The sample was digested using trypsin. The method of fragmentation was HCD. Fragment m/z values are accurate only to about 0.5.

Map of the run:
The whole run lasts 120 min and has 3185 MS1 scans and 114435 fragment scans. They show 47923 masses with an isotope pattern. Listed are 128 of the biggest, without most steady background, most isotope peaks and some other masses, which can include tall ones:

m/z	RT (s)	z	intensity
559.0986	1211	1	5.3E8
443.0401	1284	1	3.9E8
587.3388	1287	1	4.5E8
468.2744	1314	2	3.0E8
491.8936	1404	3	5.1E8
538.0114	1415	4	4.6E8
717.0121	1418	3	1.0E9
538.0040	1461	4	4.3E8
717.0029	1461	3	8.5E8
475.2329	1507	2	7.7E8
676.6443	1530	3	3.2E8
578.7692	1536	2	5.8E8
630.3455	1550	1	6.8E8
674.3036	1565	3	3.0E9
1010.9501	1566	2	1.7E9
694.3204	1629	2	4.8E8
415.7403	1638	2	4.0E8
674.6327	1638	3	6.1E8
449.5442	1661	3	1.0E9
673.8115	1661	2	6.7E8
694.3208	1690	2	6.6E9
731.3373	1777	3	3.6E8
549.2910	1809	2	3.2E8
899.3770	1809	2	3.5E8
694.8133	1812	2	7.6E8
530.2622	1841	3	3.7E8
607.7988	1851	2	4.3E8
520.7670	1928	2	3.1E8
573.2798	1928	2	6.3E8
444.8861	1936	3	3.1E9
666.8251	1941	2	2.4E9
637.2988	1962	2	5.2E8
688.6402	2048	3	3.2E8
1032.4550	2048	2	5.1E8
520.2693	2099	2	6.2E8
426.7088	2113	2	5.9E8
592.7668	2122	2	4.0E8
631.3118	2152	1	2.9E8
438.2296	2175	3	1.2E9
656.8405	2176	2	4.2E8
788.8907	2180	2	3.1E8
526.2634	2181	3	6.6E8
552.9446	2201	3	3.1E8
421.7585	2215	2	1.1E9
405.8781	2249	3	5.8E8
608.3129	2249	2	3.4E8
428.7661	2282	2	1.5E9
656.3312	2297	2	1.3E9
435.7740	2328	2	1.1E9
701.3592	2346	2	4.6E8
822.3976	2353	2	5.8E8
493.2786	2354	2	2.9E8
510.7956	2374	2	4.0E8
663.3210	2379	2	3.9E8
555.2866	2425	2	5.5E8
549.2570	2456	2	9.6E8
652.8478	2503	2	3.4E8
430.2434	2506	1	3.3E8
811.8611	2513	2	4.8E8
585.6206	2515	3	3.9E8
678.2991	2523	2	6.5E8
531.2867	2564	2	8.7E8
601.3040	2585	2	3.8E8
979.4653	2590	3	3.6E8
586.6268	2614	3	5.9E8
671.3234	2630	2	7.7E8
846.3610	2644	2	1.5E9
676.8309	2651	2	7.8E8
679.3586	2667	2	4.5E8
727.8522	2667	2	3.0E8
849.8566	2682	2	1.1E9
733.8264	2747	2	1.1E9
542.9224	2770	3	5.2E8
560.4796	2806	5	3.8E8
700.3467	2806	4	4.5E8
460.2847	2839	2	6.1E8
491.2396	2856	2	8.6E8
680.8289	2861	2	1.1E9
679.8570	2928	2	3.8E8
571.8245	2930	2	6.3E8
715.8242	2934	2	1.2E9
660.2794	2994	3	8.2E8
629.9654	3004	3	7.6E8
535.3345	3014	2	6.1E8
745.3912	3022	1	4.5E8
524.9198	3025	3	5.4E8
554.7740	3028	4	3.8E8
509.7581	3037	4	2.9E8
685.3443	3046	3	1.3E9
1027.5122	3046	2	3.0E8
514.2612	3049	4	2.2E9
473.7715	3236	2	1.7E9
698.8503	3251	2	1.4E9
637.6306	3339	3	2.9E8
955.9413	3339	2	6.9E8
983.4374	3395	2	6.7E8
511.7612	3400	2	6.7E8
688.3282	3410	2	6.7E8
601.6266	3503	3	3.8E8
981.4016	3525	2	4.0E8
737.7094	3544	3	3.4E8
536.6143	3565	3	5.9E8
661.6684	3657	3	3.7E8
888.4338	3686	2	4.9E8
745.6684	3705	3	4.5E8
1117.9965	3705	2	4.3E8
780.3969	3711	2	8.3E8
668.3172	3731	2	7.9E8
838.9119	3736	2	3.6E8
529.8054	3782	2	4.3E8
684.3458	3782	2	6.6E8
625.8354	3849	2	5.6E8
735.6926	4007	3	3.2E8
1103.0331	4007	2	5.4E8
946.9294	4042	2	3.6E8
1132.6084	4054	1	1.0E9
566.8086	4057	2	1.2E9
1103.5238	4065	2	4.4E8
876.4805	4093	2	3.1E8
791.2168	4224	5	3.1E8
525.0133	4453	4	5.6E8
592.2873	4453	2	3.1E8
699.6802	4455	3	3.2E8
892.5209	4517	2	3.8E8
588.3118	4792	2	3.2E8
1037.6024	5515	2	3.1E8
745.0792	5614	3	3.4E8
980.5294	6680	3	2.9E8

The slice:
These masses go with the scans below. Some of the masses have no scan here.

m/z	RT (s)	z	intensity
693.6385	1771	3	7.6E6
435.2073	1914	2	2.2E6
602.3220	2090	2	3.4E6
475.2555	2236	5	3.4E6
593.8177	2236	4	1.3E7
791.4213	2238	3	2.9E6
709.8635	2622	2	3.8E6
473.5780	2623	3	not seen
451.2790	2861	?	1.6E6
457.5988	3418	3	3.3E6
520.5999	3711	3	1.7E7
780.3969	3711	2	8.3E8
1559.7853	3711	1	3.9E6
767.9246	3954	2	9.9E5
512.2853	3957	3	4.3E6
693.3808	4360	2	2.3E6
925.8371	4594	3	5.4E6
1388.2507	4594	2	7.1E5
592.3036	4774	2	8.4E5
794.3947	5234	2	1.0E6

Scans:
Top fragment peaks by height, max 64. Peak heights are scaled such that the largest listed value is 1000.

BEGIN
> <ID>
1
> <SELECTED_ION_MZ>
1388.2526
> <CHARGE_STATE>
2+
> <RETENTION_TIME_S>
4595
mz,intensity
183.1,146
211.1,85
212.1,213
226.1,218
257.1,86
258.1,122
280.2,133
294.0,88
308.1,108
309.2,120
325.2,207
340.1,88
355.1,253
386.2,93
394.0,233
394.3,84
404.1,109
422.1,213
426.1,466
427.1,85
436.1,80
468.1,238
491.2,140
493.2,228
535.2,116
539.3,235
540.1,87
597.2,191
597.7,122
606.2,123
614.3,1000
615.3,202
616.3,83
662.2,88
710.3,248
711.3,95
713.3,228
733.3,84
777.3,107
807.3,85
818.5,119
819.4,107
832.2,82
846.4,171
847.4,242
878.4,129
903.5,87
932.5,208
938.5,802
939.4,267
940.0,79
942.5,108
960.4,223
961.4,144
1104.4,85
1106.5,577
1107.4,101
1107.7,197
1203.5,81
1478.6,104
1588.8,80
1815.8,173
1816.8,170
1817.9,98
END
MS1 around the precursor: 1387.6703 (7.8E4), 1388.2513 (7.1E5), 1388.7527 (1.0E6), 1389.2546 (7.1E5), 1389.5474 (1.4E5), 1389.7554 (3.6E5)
Best match: GGPPLPQEAIPLQEELPAPQVPIEQK
Confidence: 0.90
Other contenders: none in contention
Peak identities: 614.3: y5+; 713.3: y6+; 938.5: y8+; 1106.5: y10+; 1815.8: y16+; 212.1: b3+; 309.2: b4+; 422.1: b5+; 847.4: b9+; 960.4: b10+; 257.1: y2-H2O+; 258.1: y2-NH3+; 386.2: y3-H2O+; 597.2: y5-NH3+; 1588.8: y14-NH3+; 942.5: b10-H2O+; 491.2: a6+; 932.5: a10+; 404.1: y3+ or b5-H2O+; 615.3: y5+ isotope; 939.4: y8+ isotope; 961.4: b10+ isotope; 1107.4: y10+ isotope; 1816.8: y16+ isotope

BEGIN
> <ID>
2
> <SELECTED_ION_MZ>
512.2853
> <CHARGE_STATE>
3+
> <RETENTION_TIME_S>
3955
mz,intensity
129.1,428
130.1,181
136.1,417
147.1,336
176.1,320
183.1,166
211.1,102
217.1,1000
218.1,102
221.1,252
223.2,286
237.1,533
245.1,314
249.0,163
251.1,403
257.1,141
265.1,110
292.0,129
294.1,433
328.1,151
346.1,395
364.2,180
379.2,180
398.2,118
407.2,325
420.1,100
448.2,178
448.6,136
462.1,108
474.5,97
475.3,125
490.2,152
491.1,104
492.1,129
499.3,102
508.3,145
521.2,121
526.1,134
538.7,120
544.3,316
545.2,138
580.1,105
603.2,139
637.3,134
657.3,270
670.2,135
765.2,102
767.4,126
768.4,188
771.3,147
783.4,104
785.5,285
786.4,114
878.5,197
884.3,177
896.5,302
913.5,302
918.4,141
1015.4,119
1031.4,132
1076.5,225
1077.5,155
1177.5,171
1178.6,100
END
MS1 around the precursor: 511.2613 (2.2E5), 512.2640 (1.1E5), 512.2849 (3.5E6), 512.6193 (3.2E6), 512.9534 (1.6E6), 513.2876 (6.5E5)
Best match: IPFTYQQLHIFK
Confidence: 0.99
Other contenders: none in contention
Peak identities: 147.1: y1+; 294.1: y2+; 407.2: y3+; 544.3: y4+; 657.3: y5+; 785.5: y6+; 913.5: y7+; 1076.5: y8+; 538.7: y8++; 1177.5: y9+; 211.1: b2+; 878.5: b7+; 129.1: y1-H2O+; 768.4: y6-NH3+; 183.1: a2+; 136.1: immonium Y; 545.2: y4+ isotope; 786.4: y6+ isotope; 1077.5: y8+ isotope; 1178.6: y9+ isotope

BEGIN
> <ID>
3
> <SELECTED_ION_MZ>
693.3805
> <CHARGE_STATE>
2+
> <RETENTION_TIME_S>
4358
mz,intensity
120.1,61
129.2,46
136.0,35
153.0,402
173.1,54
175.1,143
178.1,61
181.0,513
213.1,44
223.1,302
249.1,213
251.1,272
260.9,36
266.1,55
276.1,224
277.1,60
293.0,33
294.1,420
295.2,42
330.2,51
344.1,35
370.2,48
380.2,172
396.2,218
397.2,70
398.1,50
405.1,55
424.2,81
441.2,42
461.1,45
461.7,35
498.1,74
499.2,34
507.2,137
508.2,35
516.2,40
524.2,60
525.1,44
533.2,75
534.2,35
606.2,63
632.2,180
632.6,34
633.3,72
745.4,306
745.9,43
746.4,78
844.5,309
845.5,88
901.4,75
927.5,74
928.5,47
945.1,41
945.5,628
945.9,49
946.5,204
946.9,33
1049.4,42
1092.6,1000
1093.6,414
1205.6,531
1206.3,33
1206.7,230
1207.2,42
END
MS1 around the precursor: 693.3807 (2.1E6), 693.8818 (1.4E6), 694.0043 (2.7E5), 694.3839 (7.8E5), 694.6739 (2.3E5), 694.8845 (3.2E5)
Best match: [Carbamyl]-HLFTVLVQETR
Confidence: 0.85
Other contenders: none in contention
Peak identities: 175.1: y1+; 405.1: y3+; 533.2: y4+; 632.2: y5+; 745.4: y6+; 844.5: y7+; 945.5: y8+; 1092.6: y9+; 1205.6: y10+; 181.0: b1+; 294.1: b2+; 441.2: b3+; 516.2: y4-NH3+; 927.5: y8-H2O+; 424.2: b3-NH3+; 524.2: b4-H2O+; 153.0: a1+; 266.1: a2+; 276.1: y2+ or b2-H2O+; 120.1: immonium F; 534.2: y4+ isotope; 845.5: y7+ isotope; 1093.6: y9+ isotope

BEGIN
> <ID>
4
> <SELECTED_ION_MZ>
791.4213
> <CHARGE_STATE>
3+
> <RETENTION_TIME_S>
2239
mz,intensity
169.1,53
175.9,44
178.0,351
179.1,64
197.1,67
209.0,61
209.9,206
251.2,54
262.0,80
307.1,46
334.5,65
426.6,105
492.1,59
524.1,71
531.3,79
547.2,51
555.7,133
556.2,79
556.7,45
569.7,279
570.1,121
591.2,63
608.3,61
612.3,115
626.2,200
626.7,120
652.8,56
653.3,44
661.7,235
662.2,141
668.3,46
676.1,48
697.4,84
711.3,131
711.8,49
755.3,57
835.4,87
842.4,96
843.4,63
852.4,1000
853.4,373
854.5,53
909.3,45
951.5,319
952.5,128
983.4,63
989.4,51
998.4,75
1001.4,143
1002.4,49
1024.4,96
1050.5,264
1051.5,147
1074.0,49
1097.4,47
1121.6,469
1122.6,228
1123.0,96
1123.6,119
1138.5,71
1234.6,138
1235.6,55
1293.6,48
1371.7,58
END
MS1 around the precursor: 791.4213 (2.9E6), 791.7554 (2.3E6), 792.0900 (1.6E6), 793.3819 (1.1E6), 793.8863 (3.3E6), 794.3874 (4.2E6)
Best match: KPVTEAQSC[Carbamidomethyl]HLAVVPSHAVVSR
Confidence: 0.99
Other contenders: none in contention
Peak identities: 262.0: y2+; 531.3: y5+; 668.3: y6+; 755.3: y7+; 852.4: y8+; 426.6: y8++; 951.5: y9+; 1050.5: y10+; 1121.6: y11+; 1234.6: y12+; 1371.7: y13+; 909.3: y17++; 1024.4: y19++; 1074.0: y20++; 1123.0: y21++; 1001.4: b9+; 1138.5: b10+; 569.7: b10++; 626.7: b11++; 661.7: b12++; 711.3: b13++; 835.4: y8-NH3+; 209.0: b2-NH3+; 307.1: b3-H2O+; 608.3: b6-H2O+; 983.4: b9-H2O+; 652.8: b12-H2O++; 853.4: y8+ isotope; 952.5: y9+ isotope; 1002.4: b9+ isotope; 1051.5: y10+ isotope; 1235.6: y12+ isotope

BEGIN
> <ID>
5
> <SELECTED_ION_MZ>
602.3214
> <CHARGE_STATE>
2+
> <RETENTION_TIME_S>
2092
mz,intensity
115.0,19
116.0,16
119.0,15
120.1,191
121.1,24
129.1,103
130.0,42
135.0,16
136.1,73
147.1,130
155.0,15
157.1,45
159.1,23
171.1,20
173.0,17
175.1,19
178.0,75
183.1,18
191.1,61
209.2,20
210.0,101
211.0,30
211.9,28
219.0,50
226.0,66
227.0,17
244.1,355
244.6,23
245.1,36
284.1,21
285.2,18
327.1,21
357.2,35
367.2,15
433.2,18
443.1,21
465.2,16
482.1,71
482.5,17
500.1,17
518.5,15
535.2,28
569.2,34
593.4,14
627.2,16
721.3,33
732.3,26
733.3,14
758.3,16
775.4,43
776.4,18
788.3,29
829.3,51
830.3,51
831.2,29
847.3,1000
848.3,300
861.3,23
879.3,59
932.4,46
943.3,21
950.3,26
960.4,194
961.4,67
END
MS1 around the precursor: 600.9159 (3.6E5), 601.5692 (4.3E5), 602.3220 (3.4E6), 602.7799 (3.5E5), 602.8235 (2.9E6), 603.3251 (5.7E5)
Best match: RPIDSYDIPK
Confidence: 0.98
Other contenders: none in contention
Peak identities: 147.1: y1+; 244.1: y2+; 357.2: y3+; 482.1: b4+; 569.2: b5+; 732.3: b6+; 847.3: b7+; 960.4: b8+; 829.3: b7-H2O+; 830.3: b7-NH3+; 943.3: b8-NH3+; 129.1: a1+ or y1-H2O+; 136.1: immonium Y; 733.3: b6+ isotope; 831.2: b7-NH3+ isotope; 848.3: b7+ isotope; 961.4: b8+ isotope

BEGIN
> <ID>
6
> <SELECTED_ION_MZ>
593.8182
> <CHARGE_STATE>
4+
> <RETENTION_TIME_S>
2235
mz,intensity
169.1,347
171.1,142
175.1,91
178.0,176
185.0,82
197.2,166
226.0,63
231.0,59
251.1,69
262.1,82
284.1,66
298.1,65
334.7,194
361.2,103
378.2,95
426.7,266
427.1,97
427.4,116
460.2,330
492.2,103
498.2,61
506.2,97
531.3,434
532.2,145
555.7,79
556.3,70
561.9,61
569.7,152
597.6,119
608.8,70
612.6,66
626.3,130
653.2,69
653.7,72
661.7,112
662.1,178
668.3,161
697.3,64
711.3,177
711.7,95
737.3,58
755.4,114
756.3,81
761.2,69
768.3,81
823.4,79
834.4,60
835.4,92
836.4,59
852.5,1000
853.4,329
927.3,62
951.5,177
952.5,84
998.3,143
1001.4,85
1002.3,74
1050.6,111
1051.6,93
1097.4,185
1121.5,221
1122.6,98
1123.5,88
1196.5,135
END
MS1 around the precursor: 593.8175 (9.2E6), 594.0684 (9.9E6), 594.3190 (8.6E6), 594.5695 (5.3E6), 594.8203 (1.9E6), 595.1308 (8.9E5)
Same neutral mass as scan 4, in a different charge state and at about the same time. Shared peaks include that scan's y2+, y5+, y6+, y7+, y8+, y8++, y9+ and y10+.
Best match: KPVTEAQSC[Carbamidomethyl]HLAVVPSHAVVSR
Confidence: 0.99
Other contenders: none in contention
Peak identities: 175.1: y1+; 262.1: y2+; 361.2: y3+; 460.2: y4+; 531.3: y5+; 668.3: y6+; 334.7: y6++; 755.4: y7+; 852.5: y8+; 426.7: y8++; 951.5: y9+; 1050.6: y10+; 226.0: b2+; 1001.4: b9+; 569.7: b10++; 662.1: b12++; 711.3: b13++; 834.4: y8-H2O+; 835.4: y8-NH3+; 823.4: b8-H2O+; 378.2: y7++ or b7++; 626.3: b6+ or b11++; 1121.5: y11+ or b10-NH3+; 532.2: y5+ isotope; 836.4: y8-NH3+ isotope; 853.4: y8+ isotope; 952.5: y9+ isotope; 1051.6: y10+ isotope

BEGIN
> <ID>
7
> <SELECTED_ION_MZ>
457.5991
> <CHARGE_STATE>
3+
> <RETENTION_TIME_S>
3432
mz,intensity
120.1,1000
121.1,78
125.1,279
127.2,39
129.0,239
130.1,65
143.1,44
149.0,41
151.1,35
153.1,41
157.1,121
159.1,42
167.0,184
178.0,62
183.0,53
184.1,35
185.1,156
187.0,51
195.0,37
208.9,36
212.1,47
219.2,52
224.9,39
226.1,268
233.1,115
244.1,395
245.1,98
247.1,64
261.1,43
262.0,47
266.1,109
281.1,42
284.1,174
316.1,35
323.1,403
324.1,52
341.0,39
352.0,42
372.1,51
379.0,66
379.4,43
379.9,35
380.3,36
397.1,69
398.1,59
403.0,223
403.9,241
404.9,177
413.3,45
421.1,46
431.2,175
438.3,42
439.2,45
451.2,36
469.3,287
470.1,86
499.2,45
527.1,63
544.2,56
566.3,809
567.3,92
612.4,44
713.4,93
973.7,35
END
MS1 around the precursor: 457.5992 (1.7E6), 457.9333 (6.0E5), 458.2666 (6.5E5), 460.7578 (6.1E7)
Best match: [Carbamidomethyl]-GPSVFIFPPKPK
Confidence: 0.65
Other contenders: none in contention
Peak identities: 244.1: y2+; 469.3: y4+; 566.3: y5+; 284.1: y5++; 713.4: y6+; 973.7: y8+; 212.1: b2+; 403.0: b7++; 129.0: y1-H2O+; 226.1: y2-H2O+; 281.1: b3-H2O+; 120.1: immonium F; 470.1: y4+ isotope; 567.3: y5+ isotope

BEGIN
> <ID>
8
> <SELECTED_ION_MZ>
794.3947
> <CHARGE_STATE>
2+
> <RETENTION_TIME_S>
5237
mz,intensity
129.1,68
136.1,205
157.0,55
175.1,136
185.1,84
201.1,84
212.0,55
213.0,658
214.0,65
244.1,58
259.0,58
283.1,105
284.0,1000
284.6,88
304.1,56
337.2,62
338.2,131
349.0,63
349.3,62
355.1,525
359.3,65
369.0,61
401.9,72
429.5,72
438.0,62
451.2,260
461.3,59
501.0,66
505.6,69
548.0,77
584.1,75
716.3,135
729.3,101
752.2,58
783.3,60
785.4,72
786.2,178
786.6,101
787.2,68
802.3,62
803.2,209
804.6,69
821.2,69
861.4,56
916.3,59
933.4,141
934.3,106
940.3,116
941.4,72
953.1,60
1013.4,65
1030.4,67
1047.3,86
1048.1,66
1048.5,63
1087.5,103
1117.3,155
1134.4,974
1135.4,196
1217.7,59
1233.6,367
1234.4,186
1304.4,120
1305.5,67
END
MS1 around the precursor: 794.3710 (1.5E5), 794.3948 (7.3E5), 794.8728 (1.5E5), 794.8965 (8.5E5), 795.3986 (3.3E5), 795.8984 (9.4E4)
Best match: [Formyl]-LAAAVSNFGYDLYR
Confidence: 0.80
Other contenders: none in contention
Peak identities: 175.1: y1+; 338.2: y2+; 451.2: y3+; 729.3: y5+; 786.2: y6+; 933.4: y7+; 1047.3: y8+; 1134.4: y9+; 1233.6: y10+; 1304.4: y11+; 213.0: b2+; 284.0: b3+; 355.1: b4+; 802.3: b8+; 157.0: y1-H2O+; 916.3: y7-NH3+; 1030.4: y8-NH3+; 1117.3: y9-NH3+; 337.2: b4-H2O+; 185.1: a2+; 136.1: immonium Y; 934.3: y7+ isotope; 1135.4: y9+ isotope; 1234.4: y10+ isotope; 1305.5: y11+ isotope

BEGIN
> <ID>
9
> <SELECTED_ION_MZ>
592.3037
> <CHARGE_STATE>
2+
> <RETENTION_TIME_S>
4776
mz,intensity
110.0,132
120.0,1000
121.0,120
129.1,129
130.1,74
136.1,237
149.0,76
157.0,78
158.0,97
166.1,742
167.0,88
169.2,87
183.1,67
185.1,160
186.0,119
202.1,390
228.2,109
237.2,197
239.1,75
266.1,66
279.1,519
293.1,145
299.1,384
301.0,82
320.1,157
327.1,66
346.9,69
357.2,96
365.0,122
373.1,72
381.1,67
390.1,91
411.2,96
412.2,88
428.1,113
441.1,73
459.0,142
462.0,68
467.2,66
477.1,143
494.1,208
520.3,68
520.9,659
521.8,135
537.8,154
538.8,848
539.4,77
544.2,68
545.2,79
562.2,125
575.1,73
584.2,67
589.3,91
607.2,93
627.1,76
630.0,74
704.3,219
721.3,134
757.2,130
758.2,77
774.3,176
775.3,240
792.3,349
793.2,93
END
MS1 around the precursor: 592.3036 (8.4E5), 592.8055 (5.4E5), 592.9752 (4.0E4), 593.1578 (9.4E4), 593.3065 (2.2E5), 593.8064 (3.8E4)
Best match: SNYELNAILF
Confidence: 0.99
Other contenders: none in contention
Peak identities: 166.1: y1+; 279.1: y2+; 202.1: b2+; 365.0: b3+; 494.1: b4+; 607.2: b5+; 721.3: b6+; 792.3: b7+; 149.0: y1-NH3+; 185.1: b2-NH3+; 477.1: b4-NH3+; 589.3: b5-H2O+; 704.3: b6-NH3+; 774.3: b7-H2O+; 775.3: b7-NH3+; 120.0: immonium F; 136.1: immonium Y; 793.2: b7+ isotope

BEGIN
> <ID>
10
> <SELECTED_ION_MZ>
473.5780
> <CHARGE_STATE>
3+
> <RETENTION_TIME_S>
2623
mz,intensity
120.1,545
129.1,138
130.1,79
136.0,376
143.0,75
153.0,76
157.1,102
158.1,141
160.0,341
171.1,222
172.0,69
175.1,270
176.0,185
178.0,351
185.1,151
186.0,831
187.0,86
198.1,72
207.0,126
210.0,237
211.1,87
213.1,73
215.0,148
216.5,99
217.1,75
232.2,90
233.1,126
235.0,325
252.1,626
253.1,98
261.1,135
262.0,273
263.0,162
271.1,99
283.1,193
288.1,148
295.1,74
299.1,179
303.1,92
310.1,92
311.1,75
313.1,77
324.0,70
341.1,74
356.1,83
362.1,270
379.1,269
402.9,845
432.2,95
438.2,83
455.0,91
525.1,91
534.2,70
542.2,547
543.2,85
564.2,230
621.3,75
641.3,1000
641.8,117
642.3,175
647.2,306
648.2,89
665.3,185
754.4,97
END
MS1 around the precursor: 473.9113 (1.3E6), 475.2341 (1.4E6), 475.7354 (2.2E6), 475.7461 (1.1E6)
Best match: HNPTNTIVYFGR
Confidence: 0.99
Other contenders: none in contention
Peak identities: 175.1: y1+; 232.2: y2+; 379.1: y3+; 542.2: y4+; 641.3: y5+; 754.4: y6+; 641.8: y11++; 252.1: b2+; 564.2: b5+; 665.3: b6+; 157.1: y1-H2O+; 158.1: y1-NH3+; 362.1: y3-NH3+; 235.0: b2-NH3+; 432.2: b4-H2O+; 647.2: b6-H2O+; 120.1: immonium F; 136.0: immonium Y; 543.2: y4+ isotope; 648.2: b6-H2O+ isotope

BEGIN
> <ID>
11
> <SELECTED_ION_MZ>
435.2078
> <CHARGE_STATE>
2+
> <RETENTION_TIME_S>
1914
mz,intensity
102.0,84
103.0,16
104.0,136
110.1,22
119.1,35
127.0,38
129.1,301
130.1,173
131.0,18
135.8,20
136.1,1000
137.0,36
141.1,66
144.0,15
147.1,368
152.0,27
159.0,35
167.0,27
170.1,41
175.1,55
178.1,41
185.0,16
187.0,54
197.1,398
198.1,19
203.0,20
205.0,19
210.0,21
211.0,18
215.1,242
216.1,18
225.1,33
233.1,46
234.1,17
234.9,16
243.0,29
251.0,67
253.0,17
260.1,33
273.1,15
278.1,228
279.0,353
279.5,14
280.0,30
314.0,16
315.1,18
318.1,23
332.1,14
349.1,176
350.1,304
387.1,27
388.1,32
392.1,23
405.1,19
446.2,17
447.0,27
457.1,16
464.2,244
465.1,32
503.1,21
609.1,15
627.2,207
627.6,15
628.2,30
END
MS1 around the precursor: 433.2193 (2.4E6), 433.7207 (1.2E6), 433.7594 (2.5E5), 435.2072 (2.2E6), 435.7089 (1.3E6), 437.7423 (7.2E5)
Best match: ELYDAMK
Confidence: 0.90
Other contenders: none in contention
Peak identities: 147.1: y1+; 278.1: y2+; 349.1: y3+; 464.2: y4+; 627.2: y5+; 243.0: b2+; 129.1: y1-H2O+; 260.1: y2-H2O+; 225.1: b2-H2O+; 388.1: b3-H2O+; 503.1: b4-H2O+; 102.0: a1+; 215.1: a2+; 104.0: immonium M; 136.1: immonium Y; 465.1: y4+ isotope

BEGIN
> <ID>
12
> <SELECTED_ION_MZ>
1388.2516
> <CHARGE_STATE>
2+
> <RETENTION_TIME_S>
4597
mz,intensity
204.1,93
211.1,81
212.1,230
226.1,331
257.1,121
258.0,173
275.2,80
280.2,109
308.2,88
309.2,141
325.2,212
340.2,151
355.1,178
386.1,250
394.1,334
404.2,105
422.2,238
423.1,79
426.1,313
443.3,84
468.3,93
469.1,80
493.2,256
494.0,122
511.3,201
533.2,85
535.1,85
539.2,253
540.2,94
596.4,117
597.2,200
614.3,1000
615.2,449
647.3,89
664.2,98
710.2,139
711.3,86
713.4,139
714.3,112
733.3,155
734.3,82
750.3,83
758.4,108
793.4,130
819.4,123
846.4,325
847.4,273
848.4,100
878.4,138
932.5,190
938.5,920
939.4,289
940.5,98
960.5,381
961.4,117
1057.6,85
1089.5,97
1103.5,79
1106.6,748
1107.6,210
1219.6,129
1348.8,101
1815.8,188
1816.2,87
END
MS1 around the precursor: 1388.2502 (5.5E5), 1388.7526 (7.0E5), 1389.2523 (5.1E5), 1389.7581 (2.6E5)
The same precursor as scan 1 and at about the same time. Shared peaks include that scan's b5+, b9+, b10+, y5+, y6+, y8+, y10+ and y16+.
Best match: GGPPLPQEAIPLQEELPAPQVPIEQK
Confidence: 0.99
Other contenders: none in contention
Peak identities: 275.2: y2+; 614.3: y5+; 713.4: y6+; 938.5: y8+; 1106.6: y10+; 1219.6: y11+; 1348.8: y12+; 1815.8: y16+; 212.1: b3+; 309.2: b4+; 422.2: b5+; 647.3: b7+; 847.4: b9+; 960.5: b10+; 1057.6: b11+; 257.1: y2-H2O+; 386.1: y3-H2O+; 597.2: y5-NH3+; 1089.5: y10-NH3+; 758.4: b8-H2O+; 819.4: a9+; 932.5: a10+; 404.2: y3+ or b5-H2O+; 423.1: b5+ isotope; 615.2: y5+ isotope; 848.4: b9+ isotope; 939.4: y8+ isotope; 961.4: b10+ isotope; 1107.6: y10+ isotope

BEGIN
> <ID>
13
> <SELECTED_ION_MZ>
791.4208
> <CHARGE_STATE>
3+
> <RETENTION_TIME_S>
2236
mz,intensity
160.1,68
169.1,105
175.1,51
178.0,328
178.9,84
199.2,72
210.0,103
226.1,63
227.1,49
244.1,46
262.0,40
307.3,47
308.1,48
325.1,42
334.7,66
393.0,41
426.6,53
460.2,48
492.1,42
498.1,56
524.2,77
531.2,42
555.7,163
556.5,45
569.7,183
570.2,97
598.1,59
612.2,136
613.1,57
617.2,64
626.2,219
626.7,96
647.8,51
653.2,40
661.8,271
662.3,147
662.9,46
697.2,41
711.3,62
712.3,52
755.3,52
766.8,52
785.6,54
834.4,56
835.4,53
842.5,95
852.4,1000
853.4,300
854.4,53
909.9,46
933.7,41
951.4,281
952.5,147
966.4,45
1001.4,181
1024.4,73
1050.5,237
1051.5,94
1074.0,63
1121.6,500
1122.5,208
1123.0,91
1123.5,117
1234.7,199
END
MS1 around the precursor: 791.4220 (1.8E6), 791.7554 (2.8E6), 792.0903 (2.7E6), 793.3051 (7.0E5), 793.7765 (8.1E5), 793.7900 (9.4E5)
The same precursor as scan 4 and at about the same time. Recurring here: that scan's y8+, y9+, y10+, y11+, y12+, y19++, y20++ and y21++.
Best match: KPVTEAQSC[Carbamidomethyl]HLAVVPSHAVVSR
Confidence: 0.99
Other contenders: none in contention
Peak identities: 175.1: y1+; 262.0: y2+; 460.2: y4+; 531.2: y5+; 334.7: y6++; 755.3: y7+; 852.4: y8+; 951.4: y9+; 1050.5: y10+; 1121.6: y11+; 1234.7: y12+; 1024.4: y19++; 1074.0: y20++; 1123.0: y21++; 226.1: b2+; 325.1: b3+; 1001.4: b9+; 569.7: b10++; 626.7: b11++; 661.8: b12++; 711.3: b13++; 244.1: y2-H2O+; 834.4: y8-H2O+; 308.1: b3-NH3+; 853.4: y8+ isotope; 952.5: y9+ isotope; 1051.5: y10+ isotope

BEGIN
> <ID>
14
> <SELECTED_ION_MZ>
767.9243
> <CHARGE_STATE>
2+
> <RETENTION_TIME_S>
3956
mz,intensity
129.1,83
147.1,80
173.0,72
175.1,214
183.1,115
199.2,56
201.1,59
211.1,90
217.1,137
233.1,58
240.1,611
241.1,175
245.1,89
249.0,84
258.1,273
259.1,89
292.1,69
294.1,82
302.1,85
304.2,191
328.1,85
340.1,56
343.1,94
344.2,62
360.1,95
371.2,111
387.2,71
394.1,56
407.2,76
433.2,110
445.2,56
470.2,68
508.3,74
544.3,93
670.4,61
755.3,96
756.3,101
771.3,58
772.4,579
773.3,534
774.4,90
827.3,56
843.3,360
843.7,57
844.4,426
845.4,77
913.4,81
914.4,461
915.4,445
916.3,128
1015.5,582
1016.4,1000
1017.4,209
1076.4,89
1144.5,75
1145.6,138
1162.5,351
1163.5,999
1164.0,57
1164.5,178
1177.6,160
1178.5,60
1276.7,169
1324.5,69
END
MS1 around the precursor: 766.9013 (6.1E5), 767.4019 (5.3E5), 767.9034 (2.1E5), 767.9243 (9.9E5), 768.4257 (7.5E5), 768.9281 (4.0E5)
Same neutral mass as scan 2, at another charge and at about the same time. Recurring here: scan 2's b2+, y1+, y2+, y3+, y4+, y7+, y8+ and y9+.
Best match: IPFTYQQLHIFK
Confidence: 0.90
Other contenders: none in contention
Peak identities: 147.1: y1+; 294.1: y2+; 407.2: y3+; 544.3: y4+; 913.4: y7+; 1076.4: y8+; 1177.6: y9+; 211.1: b2+; 129.1: y1-H2O+; 340.1: b3-H2O+; 183.1: a2+; 1178.5: y9+ isotope

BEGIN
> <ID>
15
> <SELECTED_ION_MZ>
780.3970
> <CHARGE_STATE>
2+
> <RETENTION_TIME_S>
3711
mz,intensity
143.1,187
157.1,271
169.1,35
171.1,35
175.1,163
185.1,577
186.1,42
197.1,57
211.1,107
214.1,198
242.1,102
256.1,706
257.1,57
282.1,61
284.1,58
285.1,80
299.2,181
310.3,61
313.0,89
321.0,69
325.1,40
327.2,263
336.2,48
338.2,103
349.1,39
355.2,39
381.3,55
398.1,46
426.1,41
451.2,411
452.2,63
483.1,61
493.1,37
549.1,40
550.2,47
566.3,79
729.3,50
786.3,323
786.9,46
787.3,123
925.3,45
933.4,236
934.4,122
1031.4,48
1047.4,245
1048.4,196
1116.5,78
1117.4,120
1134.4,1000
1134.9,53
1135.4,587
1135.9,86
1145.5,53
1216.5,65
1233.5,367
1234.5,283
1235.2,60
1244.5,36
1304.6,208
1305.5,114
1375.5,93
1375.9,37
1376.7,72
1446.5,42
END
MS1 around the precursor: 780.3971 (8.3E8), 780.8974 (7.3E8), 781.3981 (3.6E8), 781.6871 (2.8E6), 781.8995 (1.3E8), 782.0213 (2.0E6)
Best match: LAAAVSNFGYDLYR
Confidence: 0.99
Other contenders: none in contention
Peak identities: 175.1: y1+; 338.2: y2+; 451.2: y3+; 566.3: y4+; 729.3: y5+; 786.3: y6+; 933.4: y7+; 1047.4: y8+; 1134.4: y9+; 1233.5: y10+; 1304.6: y11+; 1375.5: y12+; 1446.5: y13+; 185.1: b2+; 256.1: b3+; 327.2: b4+; 426.1: b5+; 549.1: y4-NH3+; 1116.5: y9-H2O+; 1117.4: y9-NH3+; 1216.5: y10-NH3+; 299.2: a4+; 157.1: a2+ or y1-H2O+; 452.2: y3+ isotope; 934.4: y7+ isotope; 1048.4: y8+ isotope; 1234.5: y10+ isotope; 1305.5: y11+ isotope

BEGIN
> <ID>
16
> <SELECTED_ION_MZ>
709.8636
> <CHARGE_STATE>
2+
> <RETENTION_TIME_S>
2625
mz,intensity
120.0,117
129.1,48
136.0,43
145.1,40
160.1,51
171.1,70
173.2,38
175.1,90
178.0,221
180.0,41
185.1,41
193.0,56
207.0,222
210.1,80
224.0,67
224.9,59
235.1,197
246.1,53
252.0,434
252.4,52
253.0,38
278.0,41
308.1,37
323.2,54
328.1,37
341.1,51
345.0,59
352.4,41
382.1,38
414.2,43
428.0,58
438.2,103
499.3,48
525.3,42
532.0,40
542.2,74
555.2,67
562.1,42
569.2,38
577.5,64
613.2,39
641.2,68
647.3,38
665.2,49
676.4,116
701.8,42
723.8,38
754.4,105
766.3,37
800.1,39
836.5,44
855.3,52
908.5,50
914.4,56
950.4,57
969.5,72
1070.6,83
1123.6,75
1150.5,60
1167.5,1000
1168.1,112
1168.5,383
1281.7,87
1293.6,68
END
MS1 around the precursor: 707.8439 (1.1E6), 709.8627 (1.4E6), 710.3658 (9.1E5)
The same neutral mass as scan 10, in a different charge state and at about the same time. Recurring here: that scan's b2+, b6+, y1+, y4+ and y6+.
Best match: HNPTNTIVYFGR
Confidence: 0.99
Other contenders: none in contention
Peak identities: 175.1: y1+; 542.2: y4+; 754.4: y6+; 855.3: y7+; 969.5: y8+; 1070.6: y9+; 1167.5: y10+; 1281.7: y11+; 252.0: b2+; 665.2: b6+; 525.3: y4-NH3+; 1150.5: y10-NH3+; 235.1: b2-NH3+; 647.3: b6-H2O+; 224.0: a2+; 120.0: immonium F; 136.0: immonium Y

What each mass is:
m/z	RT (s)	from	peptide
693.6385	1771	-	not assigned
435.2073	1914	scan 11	ELYDAMK
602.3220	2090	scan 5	RPIDSYDIPK
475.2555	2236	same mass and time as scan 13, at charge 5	KPVTEAQSC[Carbamidomethyl]HLAVVPSHAVVSR
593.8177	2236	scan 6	KPVTEAQSC[Carbamidomethyl]HLAVVPSHAVVSR
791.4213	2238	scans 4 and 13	KPVTEAQSC[Carbamidomethyl]HLAVVPSHAVVSR
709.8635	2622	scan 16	HNPTNTIVYFGR
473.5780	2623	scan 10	HNPTNTIVYFGR
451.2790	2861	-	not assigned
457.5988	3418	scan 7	[Carbamidomethyl]-GPSVFIFPPKPK (uncertain)
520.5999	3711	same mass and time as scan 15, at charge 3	LAAAVSNFGYDLYR
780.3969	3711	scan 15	LAAAVSNFGYDLYR
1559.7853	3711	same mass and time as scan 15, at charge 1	LAAAVSNFGYDLYR
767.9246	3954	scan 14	IPFTYQQLHIFK
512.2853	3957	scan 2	IPFTYQQLHIFK
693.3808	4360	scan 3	[Carbamyl]-HLFTVLVQETR
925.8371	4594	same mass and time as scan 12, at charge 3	GGPPLPQEAIPLQEELPAPQVPIEQK
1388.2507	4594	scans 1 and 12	GGPPLPQEAIPLQEELPAPQVPIEQK
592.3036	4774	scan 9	SNYELNAILF
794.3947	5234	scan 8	[Formyl]-LAAAVSNFGYDLYR (uncertain)